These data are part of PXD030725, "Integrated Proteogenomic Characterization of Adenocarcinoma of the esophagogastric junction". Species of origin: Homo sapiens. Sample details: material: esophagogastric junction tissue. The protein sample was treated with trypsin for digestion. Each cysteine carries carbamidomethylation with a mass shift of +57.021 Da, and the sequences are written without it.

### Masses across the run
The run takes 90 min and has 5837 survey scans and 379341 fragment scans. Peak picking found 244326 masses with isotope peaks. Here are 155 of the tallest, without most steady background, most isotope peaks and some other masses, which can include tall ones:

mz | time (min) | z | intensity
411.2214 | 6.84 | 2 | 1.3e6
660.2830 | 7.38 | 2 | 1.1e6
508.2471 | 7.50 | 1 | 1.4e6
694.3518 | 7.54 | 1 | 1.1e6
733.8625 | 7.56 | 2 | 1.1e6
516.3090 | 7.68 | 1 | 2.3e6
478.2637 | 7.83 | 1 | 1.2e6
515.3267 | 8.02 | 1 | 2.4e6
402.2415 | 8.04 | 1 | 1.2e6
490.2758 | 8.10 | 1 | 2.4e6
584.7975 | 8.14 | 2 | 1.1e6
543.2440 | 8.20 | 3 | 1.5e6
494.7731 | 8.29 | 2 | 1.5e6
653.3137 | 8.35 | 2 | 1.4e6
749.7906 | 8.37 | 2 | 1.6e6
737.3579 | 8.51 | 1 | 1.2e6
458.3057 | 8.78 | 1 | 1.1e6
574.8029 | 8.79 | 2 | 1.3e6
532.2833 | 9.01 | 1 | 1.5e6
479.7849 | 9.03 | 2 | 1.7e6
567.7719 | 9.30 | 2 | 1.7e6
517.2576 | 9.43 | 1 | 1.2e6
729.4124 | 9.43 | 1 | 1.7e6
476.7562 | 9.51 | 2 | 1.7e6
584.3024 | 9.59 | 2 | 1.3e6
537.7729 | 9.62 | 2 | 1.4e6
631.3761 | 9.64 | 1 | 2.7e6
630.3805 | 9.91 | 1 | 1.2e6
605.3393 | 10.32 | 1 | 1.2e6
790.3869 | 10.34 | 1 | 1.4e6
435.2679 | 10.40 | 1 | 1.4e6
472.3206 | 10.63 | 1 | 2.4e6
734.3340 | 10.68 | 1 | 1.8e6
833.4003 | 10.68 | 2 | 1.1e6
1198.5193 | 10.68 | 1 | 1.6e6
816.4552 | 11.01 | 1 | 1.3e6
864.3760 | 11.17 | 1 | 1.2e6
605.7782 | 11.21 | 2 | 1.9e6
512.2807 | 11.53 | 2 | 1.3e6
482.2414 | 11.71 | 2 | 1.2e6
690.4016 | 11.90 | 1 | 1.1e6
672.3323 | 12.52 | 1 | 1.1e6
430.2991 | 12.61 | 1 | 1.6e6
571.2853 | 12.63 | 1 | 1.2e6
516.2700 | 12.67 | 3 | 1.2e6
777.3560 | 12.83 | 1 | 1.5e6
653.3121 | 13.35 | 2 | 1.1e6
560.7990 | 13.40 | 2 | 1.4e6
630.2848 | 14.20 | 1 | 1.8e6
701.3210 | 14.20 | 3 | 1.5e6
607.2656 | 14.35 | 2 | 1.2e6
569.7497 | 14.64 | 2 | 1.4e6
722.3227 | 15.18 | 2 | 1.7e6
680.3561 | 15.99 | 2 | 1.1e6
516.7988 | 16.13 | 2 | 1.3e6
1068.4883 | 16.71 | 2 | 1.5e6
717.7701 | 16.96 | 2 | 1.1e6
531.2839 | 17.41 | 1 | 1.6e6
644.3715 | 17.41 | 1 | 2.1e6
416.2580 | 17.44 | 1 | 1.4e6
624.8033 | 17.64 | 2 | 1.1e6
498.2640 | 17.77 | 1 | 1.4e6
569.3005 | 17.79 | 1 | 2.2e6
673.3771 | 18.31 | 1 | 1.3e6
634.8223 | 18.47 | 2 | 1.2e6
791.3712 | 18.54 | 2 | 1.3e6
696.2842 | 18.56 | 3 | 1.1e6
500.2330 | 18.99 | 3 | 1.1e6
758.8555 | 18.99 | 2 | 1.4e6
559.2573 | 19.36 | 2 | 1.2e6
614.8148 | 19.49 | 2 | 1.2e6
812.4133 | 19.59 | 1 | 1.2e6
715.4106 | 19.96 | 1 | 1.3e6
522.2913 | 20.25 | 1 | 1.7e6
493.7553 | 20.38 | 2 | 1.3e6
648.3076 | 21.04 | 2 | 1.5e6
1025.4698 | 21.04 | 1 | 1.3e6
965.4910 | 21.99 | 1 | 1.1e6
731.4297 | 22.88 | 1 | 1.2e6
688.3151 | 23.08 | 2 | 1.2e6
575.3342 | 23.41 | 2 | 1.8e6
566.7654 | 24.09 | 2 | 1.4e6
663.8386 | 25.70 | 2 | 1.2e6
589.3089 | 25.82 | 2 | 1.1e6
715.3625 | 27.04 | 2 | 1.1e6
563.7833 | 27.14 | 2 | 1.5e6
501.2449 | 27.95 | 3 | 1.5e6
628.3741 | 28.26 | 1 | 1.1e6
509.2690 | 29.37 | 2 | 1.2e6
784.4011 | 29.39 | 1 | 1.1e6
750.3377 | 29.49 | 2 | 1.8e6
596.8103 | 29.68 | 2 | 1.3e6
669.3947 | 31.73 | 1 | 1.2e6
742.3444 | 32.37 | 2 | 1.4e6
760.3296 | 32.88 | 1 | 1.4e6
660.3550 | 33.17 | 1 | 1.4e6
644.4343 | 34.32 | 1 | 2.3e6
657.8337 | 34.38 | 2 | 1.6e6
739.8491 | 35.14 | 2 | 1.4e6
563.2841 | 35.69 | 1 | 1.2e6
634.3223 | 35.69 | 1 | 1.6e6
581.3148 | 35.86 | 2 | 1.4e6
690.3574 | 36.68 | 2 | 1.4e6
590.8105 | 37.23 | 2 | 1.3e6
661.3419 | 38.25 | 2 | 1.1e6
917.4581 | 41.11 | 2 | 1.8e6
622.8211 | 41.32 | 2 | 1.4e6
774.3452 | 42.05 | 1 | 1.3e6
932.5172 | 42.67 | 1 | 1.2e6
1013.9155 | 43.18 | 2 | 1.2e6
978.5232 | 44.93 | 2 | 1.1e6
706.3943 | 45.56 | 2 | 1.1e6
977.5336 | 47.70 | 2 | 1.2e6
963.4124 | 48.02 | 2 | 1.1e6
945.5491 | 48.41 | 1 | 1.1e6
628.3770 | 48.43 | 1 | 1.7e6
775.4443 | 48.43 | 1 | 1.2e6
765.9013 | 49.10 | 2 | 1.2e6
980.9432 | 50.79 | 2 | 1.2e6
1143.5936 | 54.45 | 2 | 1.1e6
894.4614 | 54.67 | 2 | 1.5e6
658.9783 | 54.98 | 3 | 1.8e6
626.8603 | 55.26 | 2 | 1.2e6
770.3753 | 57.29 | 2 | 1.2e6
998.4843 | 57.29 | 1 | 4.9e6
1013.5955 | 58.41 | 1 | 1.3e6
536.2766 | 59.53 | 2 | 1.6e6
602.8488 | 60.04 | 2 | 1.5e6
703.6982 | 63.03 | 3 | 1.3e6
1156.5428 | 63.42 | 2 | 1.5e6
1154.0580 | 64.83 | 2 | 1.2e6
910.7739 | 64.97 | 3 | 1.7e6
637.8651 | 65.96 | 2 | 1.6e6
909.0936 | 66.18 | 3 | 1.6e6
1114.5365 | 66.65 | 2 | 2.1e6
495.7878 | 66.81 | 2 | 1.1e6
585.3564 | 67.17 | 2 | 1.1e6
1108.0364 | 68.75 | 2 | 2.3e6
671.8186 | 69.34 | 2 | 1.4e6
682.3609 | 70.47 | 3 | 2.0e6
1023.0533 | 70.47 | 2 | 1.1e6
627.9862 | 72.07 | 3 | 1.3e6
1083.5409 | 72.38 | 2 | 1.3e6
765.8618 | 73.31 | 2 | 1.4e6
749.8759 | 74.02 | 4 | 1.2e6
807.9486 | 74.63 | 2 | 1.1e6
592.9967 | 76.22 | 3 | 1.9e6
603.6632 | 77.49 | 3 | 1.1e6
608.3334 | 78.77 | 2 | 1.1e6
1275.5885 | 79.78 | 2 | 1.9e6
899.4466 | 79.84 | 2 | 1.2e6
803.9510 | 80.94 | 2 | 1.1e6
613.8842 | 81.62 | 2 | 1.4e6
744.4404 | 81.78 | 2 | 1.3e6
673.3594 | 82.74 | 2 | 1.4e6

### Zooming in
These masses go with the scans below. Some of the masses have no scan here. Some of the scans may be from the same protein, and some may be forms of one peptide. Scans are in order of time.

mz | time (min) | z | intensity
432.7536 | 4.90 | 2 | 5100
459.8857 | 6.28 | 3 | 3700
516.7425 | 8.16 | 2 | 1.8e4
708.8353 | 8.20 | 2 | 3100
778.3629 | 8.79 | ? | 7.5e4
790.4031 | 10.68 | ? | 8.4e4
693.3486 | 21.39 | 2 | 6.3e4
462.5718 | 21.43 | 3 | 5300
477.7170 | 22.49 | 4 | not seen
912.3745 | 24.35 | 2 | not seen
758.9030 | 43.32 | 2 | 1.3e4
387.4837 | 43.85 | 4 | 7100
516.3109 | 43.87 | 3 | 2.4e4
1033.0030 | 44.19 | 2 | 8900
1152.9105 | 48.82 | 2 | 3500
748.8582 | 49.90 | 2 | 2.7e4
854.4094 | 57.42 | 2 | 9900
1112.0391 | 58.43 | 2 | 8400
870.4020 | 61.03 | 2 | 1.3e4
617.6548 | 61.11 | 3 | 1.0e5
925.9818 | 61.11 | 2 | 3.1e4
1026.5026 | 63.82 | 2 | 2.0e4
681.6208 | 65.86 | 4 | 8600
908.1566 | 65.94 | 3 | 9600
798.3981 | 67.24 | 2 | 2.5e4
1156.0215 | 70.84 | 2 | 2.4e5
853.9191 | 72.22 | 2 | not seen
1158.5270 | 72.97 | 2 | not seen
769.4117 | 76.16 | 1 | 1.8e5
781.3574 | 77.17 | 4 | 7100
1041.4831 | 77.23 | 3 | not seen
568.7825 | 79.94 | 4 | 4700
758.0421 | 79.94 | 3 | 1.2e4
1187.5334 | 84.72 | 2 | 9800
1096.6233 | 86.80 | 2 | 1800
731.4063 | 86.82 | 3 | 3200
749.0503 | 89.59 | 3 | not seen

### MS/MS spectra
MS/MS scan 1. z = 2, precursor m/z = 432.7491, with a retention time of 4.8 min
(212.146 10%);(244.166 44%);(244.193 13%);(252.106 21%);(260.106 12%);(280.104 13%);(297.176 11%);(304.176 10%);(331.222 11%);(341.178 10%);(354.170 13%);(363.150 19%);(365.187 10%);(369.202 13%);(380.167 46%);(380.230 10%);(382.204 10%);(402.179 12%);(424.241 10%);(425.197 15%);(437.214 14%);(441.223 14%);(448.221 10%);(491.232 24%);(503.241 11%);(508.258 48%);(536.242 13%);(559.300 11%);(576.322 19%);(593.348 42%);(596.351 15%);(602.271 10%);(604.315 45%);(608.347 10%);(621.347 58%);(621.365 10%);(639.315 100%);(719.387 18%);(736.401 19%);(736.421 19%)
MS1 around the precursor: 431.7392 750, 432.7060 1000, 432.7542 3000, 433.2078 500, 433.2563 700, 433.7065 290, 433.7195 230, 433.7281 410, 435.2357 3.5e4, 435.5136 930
Possible identities:
#1 KQNHLPK (95%)
Marked peaks: 244.166 = y2, 354.170 = b3-NH3, 380.167 = int(QNH), 424.241 = precursor-NH3 2+, 491.232 = b4-NH3, 508.258 = b4, 593.348 = a5, 604.315 = b5-NH3, 608.347 = y5, 621.347 = b5, 719.387 = y6-NH3, 736.401 = y6

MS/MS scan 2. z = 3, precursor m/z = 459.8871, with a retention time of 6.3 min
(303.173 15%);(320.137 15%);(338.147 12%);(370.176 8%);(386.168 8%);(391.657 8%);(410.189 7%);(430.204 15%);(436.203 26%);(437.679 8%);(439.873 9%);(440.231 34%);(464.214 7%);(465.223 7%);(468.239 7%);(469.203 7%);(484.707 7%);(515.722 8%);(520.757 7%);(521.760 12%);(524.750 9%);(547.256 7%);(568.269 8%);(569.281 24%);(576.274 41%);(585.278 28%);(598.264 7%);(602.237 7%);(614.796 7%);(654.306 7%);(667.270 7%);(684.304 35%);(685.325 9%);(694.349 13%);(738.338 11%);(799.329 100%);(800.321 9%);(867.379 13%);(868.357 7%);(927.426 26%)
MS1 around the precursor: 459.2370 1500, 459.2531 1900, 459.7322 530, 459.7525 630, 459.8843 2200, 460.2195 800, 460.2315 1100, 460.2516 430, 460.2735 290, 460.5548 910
Possible identities:
#1 AHELKDDEHQR (99%)
Marked peaks: 303.173 = y2, 320.137 = b3-H2O, 338.147 = b3, 391.657 = y6-NH3 2+, 440.231 = y3, 464.214 = y7 2+, 520.757 = y8 2+, 569.281 = y4, 576.274 = y9-H2O 2+, 585.278 = y9 2+, 667.270 = y5-NH3, 684.304 = y5, 694.349 = b6, 799.329 = y6, 927.426 = y7

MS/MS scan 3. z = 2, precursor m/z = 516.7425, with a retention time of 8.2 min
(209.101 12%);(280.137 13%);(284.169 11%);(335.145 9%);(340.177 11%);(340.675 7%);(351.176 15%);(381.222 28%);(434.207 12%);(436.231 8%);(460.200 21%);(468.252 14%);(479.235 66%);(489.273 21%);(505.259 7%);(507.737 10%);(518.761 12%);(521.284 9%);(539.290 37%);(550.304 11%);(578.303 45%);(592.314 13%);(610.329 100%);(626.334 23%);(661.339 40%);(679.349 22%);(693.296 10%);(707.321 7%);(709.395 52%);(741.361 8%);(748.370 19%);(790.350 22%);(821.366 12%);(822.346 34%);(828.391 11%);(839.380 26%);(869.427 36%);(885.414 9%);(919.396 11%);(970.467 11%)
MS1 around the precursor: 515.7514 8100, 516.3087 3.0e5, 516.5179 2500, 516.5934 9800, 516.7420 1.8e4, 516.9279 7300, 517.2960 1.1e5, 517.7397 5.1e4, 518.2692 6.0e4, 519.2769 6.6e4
Possible identities:
#1 FGSDHTGVGR (90%)
Marked peaks: 434.207 = y9-H2O 2+, 489.273 = y5, 507.737 = precursor-H2O 2+, 626.334 = y6, 741.361 = y7, 828.391 = y8, 885.414 = y9
Probable second peptide in the scan: AHAAQVTCVAASPHK/3 at m/z 516.59, with 209.101 = b2, 280.137 = b3, 284.169 = y2, 351.176 = b4, 381.222 = y3, 468.252 = y4, 479.235 = b5, 539.290 = y5, 578.303 = b6, 610.329 = y6, 679.349 = b7, 709.395 = y7, 839.380 = b8, 869.427 = y8, 970.467 = y9

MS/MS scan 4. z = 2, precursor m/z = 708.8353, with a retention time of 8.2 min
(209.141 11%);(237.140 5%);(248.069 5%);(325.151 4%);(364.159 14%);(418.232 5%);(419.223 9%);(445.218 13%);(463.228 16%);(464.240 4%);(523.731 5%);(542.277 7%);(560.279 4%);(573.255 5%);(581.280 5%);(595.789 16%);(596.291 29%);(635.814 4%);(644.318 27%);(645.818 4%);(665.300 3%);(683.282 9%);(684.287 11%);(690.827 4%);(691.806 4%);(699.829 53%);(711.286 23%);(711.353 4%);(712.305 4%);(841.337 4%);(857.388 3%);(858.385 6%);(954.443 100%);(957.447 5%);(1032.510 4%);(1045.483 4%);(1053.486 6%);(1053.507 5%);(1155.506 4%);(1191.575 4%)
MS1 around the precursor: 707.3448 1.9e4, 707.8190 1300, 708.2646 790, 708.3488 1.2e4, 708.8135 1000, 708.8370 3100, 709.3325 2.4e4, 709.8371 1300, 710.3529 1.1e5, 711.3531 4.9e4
Possible identities:
#1 EPHVPGTSCAHPK (90%)
Marked peaks: 248.069 = int(SC), 364.159 = b3, 445.218 = b4-H2O, 463.228 = b4, 560.279 = b5, 595.789 = y11 2+, 644.318 = y12 2+, 699.829 = precursor-H2O 2+, 857.388 = y8, 954.443 = y9, 1053.507 = y10

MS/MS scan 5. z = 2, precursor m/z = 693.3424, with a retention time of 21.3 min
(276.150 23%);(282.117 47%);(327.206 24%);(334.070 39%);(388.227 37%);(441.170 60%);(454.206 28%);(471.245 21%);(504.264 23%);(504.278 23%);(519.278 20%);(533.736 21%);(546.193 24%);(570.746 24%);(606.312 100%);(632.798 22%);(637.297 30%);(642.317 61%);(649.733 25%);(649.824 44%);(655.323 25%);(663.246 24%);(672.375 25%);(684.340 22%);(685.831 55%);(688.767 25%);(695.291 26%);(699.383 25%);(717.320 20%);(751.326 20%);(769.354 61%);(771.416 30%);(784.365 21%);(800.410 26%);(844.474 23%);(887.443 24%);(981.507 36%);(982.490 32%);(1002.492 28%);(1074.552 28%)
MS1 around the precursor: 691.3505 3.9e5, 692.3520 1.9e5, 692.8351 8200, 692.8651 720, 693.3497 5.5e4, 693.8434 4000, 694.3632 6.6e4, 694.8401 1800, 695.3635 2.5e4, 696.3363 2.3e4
Possible identities:
#1 SSHETLNIVEEK (99%)
Marked peaks: 276.150 = y2, 441.170 = b4, 471.245 = int(IVEE), 504.264 = y4, 606.312 = y10 2+, 637.297 = b6-H2O, 649.824 = y11 2+, 684.340 = precursor-H2O 2+, 751.326 = b7-H2O, 769.354 = b7, 844.474 = y7, 981.507 = b9, 1074.552 = y9

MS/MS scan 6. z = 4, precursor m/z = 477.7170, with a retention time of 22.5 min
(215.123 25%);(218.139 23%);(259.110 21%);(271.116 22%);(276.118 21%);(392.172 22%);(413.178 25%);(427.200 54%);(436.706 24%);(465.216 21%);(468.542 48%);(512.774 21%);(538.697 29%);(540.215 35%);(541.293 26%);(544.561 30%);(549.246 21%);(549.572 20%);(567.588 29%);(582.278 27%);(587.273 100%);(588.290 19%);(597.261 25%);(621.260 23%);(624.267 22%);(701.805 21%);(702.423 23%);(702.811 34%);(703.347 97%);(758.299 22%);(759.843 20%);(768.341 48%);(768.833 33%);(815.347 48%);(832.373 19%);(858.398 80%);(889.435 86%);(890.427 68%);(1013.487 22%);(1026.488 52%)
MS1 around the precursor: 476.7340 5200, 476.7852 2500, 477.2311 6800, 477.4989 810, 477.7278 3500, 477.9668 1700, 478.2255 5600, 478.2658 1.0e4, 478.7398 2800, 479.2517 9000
Possible identities:
#1 MLQDQEHHWYLHDR (99%)
Marked peaks: 427.200 = y3, 436.706 = y6-NH3 2+, 582.278 = y8 2+, 624.267 = int(HHWY), 703.347 = y5, 759.843 = y11-NH3 2+, 768.341 = y11 2+, 832.373 = y12 2+, 889.435 = y6, 1026.488 = y7

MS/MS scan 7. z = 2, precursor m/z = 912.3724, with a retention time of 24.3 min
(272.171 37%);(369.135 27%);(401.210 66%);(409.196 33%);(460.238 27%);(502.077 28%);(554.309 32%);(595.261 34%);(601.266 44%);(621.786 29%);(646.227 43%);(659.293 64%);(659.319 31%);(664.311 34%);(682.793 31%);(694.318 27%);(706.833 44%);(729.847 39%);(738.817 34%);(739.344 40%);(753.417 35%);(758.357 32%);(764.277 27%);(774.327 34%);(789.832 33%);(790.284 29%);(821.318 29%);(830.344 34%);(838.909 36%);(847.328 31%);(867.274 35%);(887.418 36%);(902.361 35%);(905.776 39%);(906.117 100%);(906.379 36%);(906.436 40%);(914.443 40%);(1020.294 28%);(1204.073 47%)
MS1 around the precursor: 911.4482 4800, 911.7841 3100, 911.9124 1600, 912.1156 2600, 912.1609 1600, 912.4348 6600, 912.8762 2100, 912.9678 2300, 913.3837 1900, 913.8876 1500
Possible identities:
#1 EEQEYEEEVEEEPR (80%)
Marked peaks: 272.171 = y2, 369.135 = b3-H2O, 401.210 = y3, 659.293 = y5, 758.357 = y6, 774.327 = y12-H2O 2+, 790.284 = b6-H2O, 887.418 = y7

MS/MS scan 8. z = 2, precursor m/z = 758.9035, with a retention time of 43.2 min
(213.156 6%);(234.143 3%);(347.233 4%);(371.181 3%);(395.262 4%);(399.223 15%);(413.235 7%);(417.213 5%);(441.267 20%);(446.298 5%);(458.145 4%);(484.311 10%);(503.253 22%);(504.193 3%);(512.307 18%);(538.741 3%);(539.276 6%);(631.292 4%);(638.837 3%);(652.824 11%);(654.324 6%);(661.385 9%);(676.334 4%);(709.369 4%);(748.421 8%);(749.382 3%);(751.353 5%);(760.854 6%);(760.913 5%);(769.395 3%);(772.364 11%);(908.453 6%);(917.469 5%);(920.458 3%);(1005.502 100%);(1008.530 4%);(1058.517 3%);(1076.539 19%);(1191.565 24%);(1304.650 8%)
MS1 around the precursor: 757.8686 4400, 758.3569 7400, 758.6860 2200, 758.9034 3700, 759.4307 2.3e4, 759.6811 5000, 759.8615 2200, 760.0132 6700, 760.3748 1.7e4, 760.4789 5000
Possible identities:
#1 VLLDAPCSGTGVISK (99%)
Marked peaks: 213.156 = b2, 234.143 = y2, 347.233 = y3, 413.235 = int(LLDA), 441.267 = b4, 446.298 = y4, 484.311 = a5, 503.253 = y10 2+, 512.307 = b5, 652.824 = y13 2+, 661.385 = y7, 709.369 = y14 2+, 748.421 = y8, 769.395 = b7, 908.453 = y9, 1005.502 = y10, 1058.517 = y11-H2O, 1076.539 = y11, 1191.565 = y12, 1304.650 = y13

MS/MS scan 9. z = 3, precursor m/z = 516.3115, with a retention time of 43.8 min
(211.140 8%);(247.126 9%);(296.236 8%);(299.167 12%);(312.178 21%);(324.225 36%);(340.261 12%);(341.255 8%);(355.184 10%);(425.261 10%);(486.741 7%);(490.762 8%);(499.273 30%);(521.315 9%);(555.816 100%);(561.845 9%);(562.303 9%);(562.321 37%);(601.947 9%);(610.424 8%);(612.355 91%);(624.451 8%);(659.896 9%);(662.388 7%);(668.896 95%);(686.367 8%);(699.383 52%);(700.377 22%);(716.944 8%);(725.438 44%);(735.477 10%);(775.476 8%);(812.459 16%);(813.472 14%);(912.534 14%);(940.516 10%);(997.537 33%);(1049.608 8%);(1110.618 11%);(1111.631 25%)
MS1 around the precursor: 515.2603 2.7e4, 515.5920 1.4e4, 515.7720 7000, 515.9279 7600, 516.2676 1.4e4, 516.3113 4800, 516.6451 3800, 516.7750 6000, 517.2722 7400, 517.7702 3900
Possible identities:
#1 PLLLLGQLHHLHR (99%)
Marked peaks: 296.236 = a3, 312.178 = y2, 324.225 = b3, 425.261 = y3, 490.762 = y8-NH3 2+, 499.273 = y8 2+, 555.816 = y9 2+, 561.845 = b10 2+, 562.321 = y4, 612.355 = y10 2+, 668.896 = y11 2+, 699.383 = y5, 725.438 = y12 2+, 735.477 = b7, 812.459 = y6, 940.516 = y7, 997.537 = y8, 1110.618 = y9

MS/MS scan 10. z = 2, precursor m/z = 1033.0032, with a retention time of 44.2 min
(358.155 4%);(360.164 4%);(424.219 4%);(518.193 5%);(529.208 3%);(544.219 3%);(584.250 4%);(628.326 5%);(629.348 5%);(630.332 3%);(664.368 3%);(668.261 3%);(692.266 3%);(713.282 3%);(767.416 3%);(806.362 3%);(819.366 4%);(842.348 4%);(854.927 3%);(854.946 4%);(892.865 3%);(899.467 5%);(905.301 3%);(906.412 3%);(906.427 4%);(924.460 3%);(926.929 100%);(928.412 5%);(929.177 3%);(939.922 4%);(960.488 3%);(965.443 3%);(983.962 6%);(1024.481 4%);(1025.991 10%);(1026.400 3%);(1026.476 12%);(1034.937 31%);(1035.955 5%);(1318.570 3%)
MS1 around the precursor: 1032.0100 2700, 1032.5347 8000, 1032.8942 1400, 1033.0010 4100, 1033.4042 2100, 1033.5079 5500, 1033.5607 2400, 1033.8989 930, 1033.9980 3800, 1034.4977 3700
Possible identities: no confident match

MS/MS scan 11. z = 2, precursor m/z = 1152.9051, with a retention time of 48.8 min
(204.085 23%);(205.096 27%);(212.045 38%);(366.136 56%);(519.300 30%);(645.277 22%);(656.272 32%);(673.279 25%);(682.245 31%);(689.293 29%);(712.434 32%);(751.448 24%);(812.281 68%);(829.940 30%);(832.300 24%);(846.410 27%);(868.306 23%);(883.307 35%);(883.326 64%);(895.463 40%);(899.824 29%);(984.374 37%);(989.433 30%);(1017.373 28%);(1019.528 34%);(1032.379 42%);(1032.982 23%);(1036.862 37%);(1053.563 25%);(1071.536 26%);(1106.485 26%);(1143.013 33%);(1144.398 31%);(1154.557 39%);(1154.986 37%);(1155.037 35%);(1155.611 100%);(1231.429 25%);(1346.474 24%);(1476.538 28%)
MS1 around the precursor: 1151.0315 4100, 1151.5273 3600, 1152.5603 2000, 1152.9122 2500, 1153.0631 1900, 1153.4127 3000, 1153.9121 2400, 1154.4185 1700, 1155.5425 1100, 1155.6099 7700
Possible identities:
#1 TMEFYCEACETAMCGECR (90%)
Marked peaks: 812.281 = y6, 832.300 = b6, 883.326 = y7, 984.374 = y8, 1032.379 = b8, 1036.862 = y16 2+, 1144.398 = precursor-NH3 2+

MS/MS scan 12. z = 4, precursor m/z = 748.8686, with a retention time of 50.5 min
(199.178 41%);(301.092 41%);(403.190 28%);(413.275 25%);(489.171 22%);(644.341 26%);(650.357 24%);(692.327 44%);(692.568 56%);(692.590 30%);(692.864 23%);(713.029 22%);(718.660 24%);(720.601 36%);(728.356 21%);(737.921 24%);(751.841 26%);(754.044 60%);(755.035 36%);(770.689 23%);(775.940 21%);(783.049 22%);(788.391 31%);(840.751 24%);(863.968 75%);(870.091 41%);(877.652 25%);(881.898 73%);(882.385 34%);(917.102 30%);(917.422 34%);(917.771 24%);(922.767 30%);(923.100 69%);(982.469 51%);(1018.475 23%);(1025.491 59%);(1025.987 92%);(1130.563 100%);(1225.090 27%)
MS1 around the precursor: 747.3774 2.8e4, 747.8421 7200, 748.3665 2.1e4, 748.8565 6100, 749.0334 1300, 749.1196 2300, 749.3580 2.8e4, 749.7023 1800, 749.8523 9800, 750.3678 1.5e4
Possible identities:
#1 IICSASTPISSLFLHQHHDSELEQSR (60%)
Marked peaks: 199.178 = a2, 692.327 = y24 4+, 720.601 = y25 4+, 751.841 = y12 2+, 754.044 = y19 3+, 922.767 = y24 3+, 923.100 = y24 3+ isotope, 1025.491 = y17 2+, 1025.987 = y17 2+ isotope, 1130.563 = y19 2+

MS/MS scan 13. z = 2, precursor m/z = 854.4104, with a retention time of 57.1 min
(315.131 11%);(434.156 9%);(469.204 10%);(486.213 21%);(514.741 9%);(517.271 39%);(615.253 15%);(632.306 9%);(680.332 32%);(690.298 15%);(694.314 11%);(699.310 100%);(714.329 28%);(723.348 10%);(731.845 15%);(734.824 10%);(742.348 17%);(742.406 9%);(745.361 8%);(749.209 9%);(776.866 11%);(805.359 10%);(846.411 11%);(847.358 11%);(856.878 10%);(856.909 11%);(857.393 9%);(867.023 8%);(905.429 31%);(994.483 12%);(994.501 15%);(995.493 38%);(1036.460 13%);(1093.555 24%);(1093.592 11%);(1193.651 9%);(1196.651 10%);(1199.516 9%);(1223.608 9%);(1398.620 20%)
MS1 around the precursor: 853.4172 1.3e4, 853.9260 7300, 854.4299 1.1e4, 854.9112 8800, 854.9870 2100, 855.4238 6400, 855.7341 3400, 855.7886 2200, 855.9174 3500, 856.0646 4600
Possible identities:
#1 DLQEEVSNLYN(+0.98)NIR (45%)
#2 DLQEEVSNLYNN(+0.98)IR (30%)
The fragments leave the site open.
Marked peaks under the best match: 486.213 = b4, 517.271 = y4, 615.253 = b5, 680.332 = y5, 714.329 = b6, 731.845 = y12-NH3 2+, 994.501 = y8, 1093.555 = y9

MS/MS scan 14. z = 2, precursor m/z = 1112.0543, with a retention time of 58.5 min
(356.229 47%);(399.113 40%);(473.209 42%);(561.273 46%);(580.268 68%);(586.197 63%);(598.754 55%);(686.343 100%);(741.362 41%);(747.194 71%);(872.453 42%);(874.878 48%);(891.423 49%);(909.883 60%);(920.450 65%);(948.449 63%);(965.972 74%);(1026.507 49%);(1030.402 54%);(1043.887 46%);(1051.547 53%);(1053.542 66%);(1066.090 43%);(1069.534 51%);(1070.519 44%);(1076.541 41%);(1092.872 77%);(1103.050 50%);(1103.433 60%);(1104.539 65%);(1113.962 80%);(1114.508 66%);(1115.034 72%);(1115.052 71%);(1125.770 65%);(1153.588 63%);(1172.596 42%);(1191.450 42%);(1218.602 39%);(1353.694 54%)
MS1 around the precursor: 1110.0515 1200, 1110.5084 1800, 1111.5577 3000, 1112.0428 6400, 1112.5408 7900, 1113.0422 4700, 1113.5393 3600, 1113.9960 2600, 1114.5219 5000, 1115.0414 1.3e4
Possible identities: unknown

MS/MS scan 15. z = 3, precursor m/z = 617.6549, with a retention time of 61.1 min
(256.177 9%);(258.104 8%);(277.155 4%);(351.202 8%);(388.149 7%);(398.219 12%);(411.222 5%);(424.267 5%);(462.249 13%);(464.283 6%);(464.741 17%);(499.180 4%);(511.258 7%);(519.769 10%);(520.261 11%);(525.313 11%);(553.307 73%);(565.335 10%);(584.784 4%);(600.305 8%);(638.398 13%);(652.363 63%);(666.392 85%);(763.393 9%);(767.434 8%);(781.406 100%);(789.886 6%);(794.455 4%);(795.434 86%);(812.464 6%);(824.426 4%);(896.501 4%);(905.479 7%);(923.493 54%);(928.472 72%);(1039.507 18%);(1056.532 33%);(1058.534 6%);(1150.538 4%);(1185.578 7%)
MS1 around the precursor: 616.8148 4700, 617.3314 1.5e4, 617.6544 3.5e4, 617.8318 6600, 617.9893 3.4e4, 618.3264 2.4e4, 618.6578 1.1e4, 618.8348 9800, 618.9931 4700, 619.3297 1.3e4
Possible identities:
#1 VRPAELEQFESTIGFK (99%)
Marked peaks: 256.177 = b2, 277.155 = b5 2+, 351.202 = y3, 398.219 = b7 2+, 411.222 = int(PAEL), 424.267 = b4, 462.249 = b8 2+, 464.283 = y4, 464.741 = y8 2+, 519.769 = y9-H2O 2+, 520.261 = y9-NH3 2+, 525.313 = a5, 553.307 = b5, 565.335 = y5, 584.784 = y10-NH3 2+, 600.305 = b10 2+, 638.398 = a6, 652.363 = y6, 666.392 = b6, 763.393 = y7-H2O, 767.434 = a7, 781.406 = y7, 789.886 = y14-NH3 2+, 795.434 = b7, 905.479 = b8-H2O, 923.493 = b8, 928.472 = y8, 1039.507 = y9-NH3, 1056.532 = y9, 1185.578 = y10

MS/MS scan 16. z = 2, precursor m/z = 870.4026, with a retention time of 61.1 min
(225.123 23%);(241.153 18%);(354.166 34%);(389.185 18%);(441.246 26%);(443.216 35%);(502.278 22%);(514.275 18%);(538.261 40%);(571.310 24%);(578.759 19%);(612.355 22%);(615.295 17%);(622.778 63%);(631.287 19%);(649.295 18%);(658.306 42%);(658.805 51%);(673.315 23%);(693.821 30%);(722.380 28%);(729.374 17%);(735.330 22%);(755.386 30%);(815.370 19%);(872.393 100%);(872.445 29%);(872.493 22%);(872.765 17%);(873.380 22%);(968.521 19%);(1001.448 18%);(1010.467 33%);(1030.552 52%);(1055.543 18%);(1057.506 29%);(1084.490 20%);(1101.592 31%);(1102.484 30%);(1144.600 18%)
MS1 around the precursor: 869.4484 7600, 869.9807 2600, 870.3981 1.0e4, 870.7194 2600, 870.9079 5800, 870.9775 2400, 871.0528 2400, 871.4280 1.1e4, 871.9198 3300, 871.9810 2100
Possible identities:
#1 ATLDVDEAGTEAAAATSF (85%)
Marked peaks: 354.166 = y3, 615.295 = b6, 815.370 = b8, 872.393 = b9, 1102.484 = b11

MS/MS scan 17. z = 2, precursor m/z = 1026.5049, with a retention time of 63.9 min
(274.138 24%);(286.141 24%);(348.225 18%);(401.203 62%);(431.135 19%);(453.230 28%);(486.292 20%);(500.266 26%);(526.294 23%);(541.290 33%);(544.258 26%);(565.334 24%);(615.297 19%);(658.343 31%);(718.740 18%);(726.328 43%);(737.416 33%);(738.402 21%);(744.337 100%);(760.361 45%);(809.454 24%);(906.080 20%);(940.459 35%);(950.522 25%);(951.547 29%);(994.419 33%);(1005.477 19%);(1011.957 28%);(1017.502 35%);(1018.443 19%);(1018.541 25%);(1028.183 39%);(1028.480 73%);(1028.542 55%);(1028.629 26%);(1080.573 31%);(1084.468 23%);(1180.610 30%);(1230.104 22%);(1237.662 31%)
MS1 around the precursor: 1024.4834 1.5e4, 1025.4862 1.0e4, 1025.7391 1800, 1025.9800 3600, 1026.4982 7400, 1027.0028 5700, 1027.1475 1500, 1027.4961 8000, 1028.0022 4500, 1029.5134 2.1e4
Possible identities:
#1 ATLDVDEAGTEAAAATSFAIK (99%)
Marked peaks: 401.203 = b4, 500.266 = b5, 565.334 = y5, 615.297 = b6, 726.328 = b7-H2O, 737.416 = y7, 744.337 = b7, 940.459 = y19 2+, 950.522 = y10, 1017.502 = precursor-H2O 2+, 1084.468 = b11-H2O, 1180.610 = y12, 1237.662 = y13

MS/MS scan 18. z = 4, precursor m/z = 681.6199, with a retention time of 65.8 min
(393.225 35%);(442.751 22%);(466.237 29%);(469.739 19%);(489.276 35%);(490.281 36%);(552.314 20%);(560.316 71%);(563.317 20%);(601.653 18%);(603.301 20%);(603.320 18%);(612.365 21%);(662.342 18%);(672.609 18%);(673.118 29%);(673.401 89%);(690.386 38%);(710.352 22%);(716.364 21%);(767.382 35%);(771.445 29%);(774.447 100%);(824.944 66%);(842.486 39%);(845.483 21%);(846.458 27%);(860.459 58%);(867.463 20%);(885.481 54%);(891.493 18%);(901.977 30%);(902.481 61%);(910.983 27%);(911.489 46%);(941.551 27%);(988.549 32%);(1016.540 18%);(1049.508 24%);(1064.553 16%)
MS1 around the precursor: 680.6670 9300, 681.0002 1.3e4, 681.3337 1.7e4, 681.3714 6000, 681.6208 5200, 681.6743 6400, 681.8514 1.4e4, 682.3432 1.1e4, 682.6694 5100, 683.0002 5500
Possible identities:
#1 AALHPPALAVLSHTPDGATQTIAWVGK selected as M+1 (90%)
Marked peaks: 393.225 = b4, 442.751 = y8-H2O 2+, 489.276 = y4, 490.281 = b5, 560.316 = y5, 673.401 = y6, 690.386 = b14 2+, 771.445 = b8, 774.447 = y7, 824.944 = b17 2+, 842.486 = b9, 860.459 = b18 2+, 885.481 = y8-NH3, 901.977 = b19-H2O 2+, 902.481 = b19-H2O 2+ isotope, 910.983 = b19 2+, 911.489 = b19 2+ isotope, 941.551 = b10, 1016.540 = b21-H2O 2+

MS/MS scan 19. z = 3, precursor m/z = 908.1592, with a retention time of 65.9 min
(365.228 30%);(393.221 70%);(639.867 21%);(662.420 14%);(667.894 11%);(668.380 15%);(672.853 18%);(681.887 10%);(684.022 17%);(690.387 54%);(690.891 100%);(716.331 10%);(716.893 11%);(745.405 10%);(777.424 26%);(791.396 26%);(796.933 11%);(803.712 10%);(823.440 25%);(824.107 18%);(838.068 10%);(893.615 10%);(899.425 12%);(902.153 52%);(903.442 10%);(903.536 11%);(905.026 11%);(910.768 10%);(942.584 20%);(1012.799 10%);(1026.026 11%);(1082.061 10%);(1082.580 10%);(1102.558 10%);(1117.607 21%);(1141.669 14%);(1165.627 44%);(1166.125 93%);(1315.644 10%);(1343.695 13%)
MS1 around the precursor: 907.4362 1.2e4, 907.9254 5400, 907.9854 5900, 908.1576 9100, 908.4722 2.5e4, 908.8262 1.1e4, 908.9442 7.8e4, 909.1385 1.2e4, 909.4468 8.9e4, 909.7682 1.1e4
Possible identities:
#1 AALHPPALAVLSHTPDGATQTIAWVGK (60%)
Marked peaks: 365.228 = a4, 393.221 = b4, 639.867 = b13 2+, 690.387 = b14 2+, 791.396 = y15 2+, 902.153 = precursor-H2O 3+, 1082.061 = b22 2+, 1117.607 = b23 2+, 1141.669 = b12, 1165.627 = y23 2+, 1166.125 = y23 2+ isotope, 1343.695 = y13

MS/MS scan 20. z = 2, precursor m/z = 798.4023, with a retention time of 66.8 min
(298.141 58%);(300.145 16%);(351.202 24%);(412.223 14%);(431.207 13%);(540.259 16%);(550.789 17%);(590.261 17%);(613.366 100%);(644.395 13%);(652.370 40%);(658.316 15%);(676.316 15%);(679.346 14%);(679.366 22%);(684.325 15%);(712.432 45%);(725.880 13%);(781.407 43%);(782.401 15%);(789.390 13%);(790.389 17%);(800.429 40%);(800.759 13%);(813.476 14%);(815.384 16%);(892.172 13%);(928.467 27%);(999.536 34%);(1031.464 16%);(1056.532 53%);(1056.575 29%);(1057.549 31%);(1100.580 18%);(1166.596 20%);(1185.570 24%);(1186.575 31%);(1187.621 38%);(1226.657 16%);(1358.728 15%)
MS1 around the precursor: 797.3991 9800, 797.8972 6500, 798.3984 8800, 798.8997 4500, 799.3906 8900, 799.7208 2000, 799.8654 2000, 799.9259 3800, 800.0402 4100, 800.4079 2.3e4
Against scan 15, this peptide measures about 255.15 Da lighter. Recurring here: scan 15's y3, y6, y7, y8, y9 and y10.
Possible identities:
#1 PAELEQFESTIGFK (99%)
Marked peaks: 298.141 = b3, 351.202 = y3, 540.259 = b5, 652.370 = y6, 781.407 = y7, 789.390 = precursor-H2O 2+, 815.384 = b7, 928.467 = y8, 1031.464 = b9, 1056.532 = y9, 1185.570 = y10, 1186.575 = y10 isotope

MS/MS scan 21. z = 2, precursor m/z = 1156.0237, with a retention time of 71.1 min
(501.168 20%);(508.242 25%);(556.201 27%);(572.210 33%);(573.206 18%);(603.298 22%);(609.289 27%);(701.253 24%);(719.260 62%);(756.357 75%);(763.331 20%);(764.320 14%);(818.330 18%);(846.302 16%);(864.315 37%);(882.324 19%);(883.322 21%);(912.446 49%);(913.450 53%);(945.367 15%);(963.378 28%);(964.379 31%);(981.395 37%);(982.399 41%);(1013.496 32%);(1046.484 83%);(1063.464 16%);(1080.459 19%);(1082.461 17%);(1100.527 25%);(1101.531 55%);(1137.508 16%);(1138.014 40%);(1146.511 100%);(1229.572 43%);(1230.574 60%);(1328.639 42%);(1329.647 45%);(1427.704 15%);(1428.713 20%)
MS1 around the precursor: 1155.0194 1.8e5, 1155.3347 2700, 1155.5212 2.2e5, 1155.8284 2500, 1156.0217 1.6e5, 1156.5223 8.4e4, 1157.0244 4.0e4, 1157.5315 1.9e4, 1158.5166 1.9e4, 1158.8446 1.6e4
Possible identities:
#1 CIVMVCEQPEVFASACALAR (60%)
Marked peaks: 603.298 = b5, 763.331 = b6

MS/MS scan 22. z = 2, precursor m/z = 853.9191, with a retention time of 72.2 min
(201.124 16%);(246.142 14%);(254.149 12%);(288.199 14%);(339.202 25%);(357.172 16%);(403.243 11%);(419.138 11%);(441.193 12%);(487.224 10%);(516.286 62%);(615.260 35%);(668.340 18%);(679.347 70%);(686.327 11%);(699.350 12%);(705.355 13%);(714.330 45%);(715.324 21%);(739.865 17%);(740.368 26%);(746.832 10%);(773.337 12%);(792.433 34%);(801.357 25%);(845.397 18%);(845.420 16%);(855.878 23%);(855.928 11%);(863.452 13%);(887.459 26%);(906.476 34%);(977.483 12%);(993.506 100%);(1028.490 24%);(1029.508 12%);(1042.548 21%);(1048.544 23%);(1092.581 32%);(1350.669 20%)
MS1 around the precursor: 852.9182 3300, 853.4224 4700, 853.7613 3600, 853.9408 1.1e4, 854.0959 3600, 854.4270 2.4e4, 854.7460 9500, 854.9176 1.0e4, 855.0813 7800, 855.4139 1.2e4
Possible identities:
#1 DLQEEVSNLYNNIR (99%)
Marked peaks: 201.124 = a2, 288.199 = y2, 357.172 = b3, 516.286 = y4, 615.260 = b5, 679.347 = y5, 714.330 = b6, 739.865 = y12 2+, 740.368 = y12 2+ isotope, 792.433 = y6, 801.357 = b7, 845.397 = precursor-NH3 2+, 906.476 = y7, 993.506 = y8, 1028.490 = b9, 1092.581 = y9, 1350.669 = y11

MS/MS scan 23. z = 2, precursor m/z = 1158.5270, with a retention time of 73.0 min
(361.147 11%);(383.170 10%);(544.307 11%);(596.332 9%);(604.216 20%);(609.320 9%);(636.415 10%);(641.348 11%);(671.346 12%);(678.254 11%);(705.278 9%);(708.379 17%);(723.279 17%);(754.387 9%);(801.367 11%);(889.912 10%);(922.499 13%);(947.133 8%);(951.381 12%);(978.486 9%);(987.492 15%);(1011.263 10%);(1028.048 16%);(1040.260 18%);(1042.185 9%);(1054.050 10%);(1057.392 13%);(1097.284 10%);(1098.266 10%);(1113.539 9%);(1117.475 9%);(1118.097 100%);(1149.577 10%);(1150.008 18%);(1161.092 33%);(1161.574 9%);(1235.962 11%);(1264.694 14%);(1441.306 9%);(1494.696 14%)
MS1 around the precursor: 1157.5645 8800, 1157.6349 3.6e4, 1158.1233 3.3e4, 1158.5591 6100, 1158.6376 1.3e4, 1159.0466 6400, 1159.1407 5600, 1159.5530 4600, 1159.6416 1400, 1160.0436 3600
Possible identities:
#1 CTCSITVEENEWVVDYALK (90%)
Marked peaks: 604.216 = b5-H2O, 609.320 = y5, 708.379 = y6, 723.279 = b6, 951.381 = b8, 1150.008 = precursor-NH3 2+, 1494.696 = y12

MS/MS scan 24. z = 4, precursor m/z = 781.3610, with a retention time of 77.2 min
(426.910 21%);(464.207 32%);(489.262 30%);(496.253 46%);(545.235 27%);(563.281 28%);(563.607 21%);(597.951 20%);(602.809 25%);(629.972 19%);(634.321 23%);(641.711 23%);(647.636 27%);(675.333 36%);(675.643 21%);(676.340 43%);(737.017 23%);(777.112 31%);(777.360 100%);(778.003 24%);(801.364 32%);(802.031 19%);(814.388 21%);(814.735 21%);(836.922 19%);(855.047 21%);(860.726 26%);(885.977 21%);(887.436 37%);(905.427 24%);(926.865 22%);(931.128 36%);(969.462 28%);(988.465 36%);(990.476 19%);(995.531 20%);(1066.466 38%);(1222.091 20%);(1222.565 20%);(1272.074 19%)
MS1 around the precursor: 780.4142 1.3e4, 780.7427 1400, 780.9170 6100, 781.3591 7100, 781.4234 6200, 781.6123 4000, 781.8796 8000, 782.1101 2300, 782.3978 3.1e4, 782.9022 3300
Possible identities:
#1 CGDLVHPLVYCPELHFSEFTSAVADMK (90%)
Marked peaks: 464.207 = y4, 496.253 = b9 2+, 545.235 = b5, 563.281 = y5, 634.321 = y6, 675.643 = b17 3+, 777.112 = precursor-NH3 4+, 777.360 = precursor-NH3 4+ isotope, 801.364 = b20 3+, 814.388 = y21 3+, 969.462 = y9, 1066.466 = y18 2+

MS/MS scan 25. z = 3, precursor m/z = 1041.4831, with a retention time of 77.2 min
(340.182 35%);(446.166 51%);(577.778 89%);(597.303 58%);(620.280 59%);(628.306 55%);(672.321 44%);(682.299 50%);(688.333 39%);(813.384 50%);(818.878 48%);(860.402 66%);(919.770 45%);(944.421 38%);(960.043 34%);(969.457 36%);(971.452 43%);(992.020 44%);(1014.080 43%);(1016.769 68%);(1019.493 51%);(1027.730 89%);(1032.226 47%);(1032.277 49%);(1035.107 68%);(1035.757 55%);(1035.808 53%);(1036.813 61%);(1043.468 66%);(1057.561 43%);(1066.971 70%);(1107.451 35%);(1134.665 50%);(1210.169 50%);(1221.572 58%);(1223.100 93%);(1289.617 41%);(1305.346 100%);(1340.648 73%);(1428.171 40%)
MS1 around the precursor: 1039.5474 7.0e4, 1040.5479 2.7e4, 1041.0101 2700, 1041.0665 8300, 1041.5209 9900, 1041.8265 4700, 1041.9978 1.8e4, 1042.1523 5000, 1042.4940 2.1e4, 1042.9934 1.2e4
Possible identities:
#1 CGDLVHPLVYCPELHFSEFTSAVADMK (60%)
Marked peaks: 446.166 = b4, 577.778 = b10 2+, 682.299 = b6, 969.457 = y9, 1035.808 = precursor-NH3 3+, 1289.617 = y22 2+

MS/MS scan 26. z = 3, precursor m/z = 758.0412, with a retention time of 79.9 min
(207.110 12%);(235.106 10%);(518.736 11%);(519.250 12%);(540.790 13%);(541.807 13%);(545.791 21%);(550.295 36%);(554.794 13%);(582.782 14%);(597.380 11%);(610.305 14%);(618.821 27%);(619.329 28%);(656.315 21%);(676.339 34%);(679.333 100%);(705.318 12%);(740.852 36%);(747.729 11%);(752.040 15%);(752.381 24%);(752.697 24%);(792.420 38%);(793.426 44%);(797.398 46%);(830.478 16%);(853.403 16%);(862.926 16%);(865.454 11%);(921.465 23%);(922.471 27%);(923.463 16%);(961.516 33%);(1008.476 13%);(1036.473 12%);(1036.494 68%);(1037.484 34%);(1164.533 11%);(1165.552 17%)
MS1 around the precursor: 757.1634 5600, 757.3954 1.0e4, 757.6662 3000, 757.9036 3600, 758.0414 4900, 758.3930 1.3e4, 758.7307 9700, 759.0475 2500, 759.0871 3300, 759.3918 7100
Possible identities:
#1 KKPEISFMFQDEIEDFLR (99%)
Marked peaks: 235.106 = int(SF), 545.791 = b9-H2O 2+, 550.295 = y4, 554.794 = b9 2+, 582.782 = y9 2+, 610.305 = b10-NH3 2+, 618.821 = b10 2+, 656.315 = y10 2+, 676.339 = b11 2+, 679.333 = y5, 740.852 = b12 2+, 752.040 = precursor-H2O 3+, 752.381 = precursor-NH3 3+, 792.420 = y6, 797.398 = b13 2+, 830.478 = b7, 853.403 = b14-NH3 2+, 921.465 = y7, 922.471 = y7 isotope, 961.516 = b8, 1008.476 = y16 2+, 1036.494 = y8, 1164.533 = y9

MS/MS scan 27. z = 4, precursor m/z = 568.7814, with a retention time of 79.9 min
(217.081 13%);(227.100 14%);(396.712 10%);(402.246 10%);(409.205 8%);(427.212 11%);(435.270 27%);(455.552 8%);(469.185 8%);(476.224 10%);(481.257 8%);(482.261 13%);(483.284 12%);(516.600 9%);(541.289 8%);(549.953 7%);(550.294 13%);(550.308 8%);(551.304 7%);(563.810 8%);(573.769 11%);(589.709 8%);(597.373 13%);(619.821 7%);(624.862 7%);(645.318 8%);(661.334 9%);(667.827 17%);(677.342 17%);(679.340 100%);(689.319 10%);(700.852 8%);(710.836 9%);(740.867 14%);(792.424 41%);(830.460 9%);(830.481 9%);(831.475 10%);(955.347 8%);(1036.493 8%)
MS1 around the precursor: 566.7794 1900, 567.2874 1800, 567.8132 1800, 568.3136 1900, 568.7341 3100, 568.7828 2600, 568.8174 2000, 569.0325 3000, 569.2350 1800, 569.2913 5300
The same neutral mass as scan 26, at another charge and at about the same time. The peaks in common include that scan's b7, b12 2+, y4, y5, y6 and y8.
Possible identities:
#1 KKPEISFMFQDEIEDFLR (90%)
Marked peaks: 227.100 = int(PE), 396.712 = y6 2+, 435.270 = y3, 481.257 = b8 2+, 483.284 = b4, 550.294 = y4, 573.769 = y9-H2O 2+, 661.334 = y5-H2O, 667.827 = b11-NH3 2+, 679.340 = y5, 740.867 = b12 2+, 792.424 = y6, 830.481 = b7, 1036.493 = y8

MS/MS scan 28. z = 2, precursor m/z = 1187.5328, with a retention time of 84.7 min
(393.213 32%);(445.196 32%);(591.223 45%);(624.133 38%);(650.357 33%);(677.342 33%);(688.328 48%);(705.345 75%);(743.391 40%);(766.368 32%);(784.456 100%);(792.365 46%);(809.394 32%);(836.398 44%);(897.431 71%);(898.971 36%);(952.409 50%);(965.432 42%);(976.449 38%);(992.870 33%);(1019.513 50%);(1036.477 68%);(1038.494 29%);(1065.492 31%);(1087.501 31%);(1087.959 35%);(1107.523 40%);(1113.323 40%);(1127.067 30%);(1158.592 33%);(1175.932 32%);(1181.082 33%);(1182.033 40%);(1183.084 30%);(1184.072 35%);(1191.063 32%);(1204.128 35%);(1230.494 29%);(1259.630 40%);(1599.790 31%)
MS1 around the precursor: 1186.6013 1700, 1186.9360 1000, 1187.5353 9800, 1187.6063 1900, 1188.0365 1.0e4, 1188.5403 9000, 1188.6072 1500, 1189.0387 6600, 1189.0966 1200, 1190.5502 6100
Possible identities:
#1 SIEDFISCLDSAAEACDIMVK (90%)
Marked peaks: 445.196 = b4, 705.345 = b6, 792.365 = b7, 836.398 = y7, 952.409 = b8, 965.432 = y8, 1036.477 = y9, 1065.492 = b9, 1107.523 = y10

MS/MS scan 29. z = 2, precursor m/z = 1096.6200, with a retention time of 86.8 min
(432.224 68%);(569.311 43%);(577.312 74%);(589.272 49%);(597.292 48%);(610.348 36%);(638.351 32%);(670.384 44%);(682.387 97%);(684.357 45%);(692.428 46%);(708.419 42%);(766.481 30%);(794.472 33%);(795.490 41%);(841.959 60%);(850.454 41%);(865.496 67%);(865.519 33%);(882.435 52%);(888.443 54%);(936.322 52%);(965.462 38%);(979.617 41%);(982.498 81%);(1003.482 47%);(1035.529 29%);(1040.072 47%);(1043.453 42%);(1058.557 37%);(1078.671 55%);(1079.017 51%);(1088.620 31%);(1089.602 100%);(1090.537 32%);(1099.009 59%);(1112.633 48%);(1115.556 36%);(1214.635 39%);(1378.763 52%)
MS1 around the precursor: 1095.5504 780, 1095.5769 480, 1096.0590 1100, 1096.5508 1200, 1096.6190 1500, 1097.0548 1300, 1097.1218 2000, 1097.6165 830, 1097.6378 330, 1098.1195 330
Possible identities:
#1 LPQLSAAIALVGGISQQLQER (90%)
Marked peaks: 432.224 = y3, 610.348 = b6, 766.481 = a8, 794.472 = b8, 865.519 = b9, 888.443 = y7, 1040.072 = y20 2+, 1058.557 = y9, 1115.556 = y10, 1214.635 = y11

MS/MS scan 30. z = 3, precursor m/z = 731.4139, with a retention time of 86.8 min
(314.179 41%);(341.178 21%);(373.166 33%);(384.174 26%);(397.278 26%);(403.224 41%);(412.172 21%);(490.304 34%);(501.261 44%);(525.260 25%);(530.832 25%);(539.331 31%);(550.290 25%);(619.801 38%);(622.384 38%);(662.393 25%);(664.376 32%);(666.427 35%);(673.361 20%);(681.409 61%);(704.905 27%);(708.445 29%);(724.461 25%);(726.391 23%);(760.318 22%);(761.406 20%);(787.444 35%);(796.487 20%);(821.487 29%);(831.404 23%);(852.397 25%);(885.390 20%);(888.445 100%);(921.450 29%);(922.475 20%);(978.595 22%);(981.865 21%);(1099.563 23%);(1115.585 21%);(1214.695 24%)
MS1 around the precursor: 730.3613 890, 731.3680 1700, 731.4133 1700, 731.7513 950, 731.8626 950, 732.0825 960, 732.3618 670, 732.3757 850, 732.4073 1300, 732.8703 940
Possible identities:
#1 LPQLSAAIALVGGISQQLQER (90%)
Marked peaks: 664.376 = y12 2+, 673.361 = y5, 888.445 = y7, 978.595 = b10, 1115.585 = y10

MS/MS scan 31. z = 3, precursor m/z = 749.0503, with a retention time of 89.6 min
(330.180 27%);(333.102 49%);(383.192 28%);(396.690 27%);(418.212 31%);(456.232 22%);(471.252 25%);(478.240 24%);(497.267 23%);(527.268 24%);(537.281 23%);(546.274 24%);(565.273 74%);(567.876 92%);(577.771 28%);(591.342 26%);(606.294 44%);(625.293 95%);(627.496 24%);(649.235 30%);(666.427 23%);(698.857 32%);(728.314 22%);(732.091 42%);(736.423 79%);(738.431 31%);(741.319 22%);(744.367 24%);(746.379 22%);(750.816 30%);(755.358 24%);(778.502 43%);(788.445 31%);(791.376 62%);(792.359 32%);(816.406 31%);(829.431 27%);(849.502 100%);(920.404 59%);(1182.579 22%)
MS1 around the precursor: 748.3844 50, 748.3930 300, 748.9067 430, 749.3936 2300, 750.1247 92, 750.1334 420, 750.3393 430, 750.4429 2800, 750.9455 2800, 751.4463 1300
Possible identities:
#1 HIQDAPEEFISELAEYLIK (80%)
Marked peaks: 565.273 = b5, 625.293 = b11-H2O 2+, 736.423 = y6, 755.358 = b13 2+, 791.376 = b7, 849.502 = y7, 920.404 = b8

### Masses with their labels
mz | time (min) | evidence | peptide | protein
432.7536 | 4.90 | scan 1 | KQNHLPK | SHFL
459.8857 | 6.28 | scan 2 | AHELKDDEHQR | AFG1L
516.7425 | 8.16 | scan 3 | FGSDHTGVGR | SHFL
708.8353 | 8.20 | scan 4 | EPHVPGTSCAHPK | SHFL
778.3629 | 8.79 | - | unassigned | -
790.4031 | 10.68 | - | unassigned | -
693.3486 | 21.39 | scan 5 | SSHETLNIVEEK | EPB41L2
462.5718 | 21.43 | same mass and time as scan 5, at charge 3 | SSHETLNIVEEK | EPB41L2
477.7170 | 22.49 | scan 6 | MLQDQEHHWYLHDR | SERPINA4
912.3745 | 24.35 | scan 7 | EEQEYEEEVEEEPR (uncertain) | EPB41L2, if the peptide is right
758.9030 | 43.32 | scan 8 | VLLDAPCSGTGVISK | NOP2
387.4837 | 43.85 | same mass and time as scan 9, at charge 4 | PLLLLGQLHHLHR | NPEPL1
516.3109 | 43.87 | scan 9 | PLLLLGQLHHLHR | NPEPL1
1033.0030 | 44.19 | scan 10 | unassigned | -
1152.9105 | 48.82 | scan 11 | TMEFYCEACETAMCGECR | TRIM3
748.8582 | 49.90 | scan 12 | IICSASTPISSLFLHQHHDSELEQSR (uncertain) | AFG1L, if the peptide is right
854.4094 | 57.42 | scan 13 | DLQEEVSNLYN(+0.98)NIR (only a guess) | UFL1, if the peptide is right
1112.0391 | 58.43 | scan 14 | unassigned | -
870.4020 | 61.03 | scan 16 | ATLDVDEAGTEAAAATSF | SERPINA4
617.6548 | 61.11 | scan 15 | VRPAELEQFESTIGFK | EPB41L2
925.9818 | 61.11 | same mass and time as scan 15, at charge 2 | VRPAELEQFESTIGFK | EPB41L2
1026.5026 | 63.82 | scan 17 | ATLDVDEAGTEAAAATSFAIK | SERPINA4
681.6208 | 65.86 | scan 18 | AALHPPALAVLSHTPDGATQTIAWVGK selected as M+1 | NPEPL1
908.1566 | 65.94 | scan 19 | AALHPPALAVLSHTPDGATQTIAWVGK (uncertain) | NPEPL1, if the peptide is right
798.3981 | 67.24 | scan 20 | PAELEQFESTIGFK | EPB41L2
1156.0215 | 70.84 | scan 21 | CIVMVCEQPEVFASACALAR (uncertain) | NPEPL1, if the peptide is right
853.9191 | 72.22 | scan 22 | DLQEEVSNLYNNIR | UFL1
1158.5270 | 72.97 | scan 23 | CTCSITVEENEWVVDYALK | NOP2
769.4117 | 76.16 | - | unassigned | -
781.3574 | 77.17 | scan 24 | CGDLVHPLVYCPELHFSEFTSAVADMK | NPEPL1
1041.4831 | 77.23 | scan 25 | CGDLVHPLVYCPELHFSEFTSAVADMK (uncertain) | NPEPL1, if the peptide is right
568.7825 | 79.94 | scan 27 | KKPEISFMFQDEIEDFLR | UFL1
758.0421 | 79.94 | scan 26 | KKPEISFMFQDEIEDFLR | UFL1
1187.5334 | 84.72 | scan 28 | SIEDFISCLDSAAEACDIMVK | UFL1
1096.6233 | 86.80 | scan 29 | LPQLSAAIALVGGISQQLQER | TRIM3
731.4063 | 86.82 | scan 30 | LPQLSAAIALVGGISQQLQER | TRIM3
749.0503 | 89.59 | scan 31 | HIQDAPEEFISELAEYLIK (uncertain) | UFL1, if the peptide is right

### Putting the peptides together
- Scans 1, 3 and 4: 3 peptides of Shiftless antiviral inhibitor of ribosomal frameshifting protein (SHFL, Q9NUL5). These scans cover residues 35-44, 215-227 and 230-236 of its 291 residues.
- Scans 5, 15 and 20: 3 peptides of Band 4.1-like protein 2 (EPB41L2, O43491). These scans cover residues 459-474 and 682-693 of its 1005 residues. Scan 7 may belong here too.
- Scans 6, 16 and 17: 3 peptides of Kallistatin (SERPINA4, P29622). These scans cover residues 246-259 and 366-386 of its 427 residues.
- Scans 8 and 23: 2 peptides of 28S rRNA (cytosine(4447)-C(5))-methyltransferase (NOP2, P46087). These scans cover residues 457-471 and 515-533 of its 812 residues.
- Scans 9, 18 and 24: 3 peptides of Probable aminopeptidase NPEPL1 (NPEPL1, Q8NDH3). These scans cover residues 21-33, 234-260 and 404-430 of its 523 residues. Scans 19, 21 and 25 may belong here too.
- Scans 11, 29 and 30: 2 peptides of Tripartite motif-containing protein 3 (TRIM3, O75382). These scans cover residues 122-139 and 173-193 of its 744 residues.
- Scans 22, 26, 27 and 28: 3 peptides of E3 UFM1-protein ligase 1 (UFL1, O94874). These scans cover residues 470-487, 539-552 and 634-654 of its 794 residues. Scans 13 and 31 may belong here too.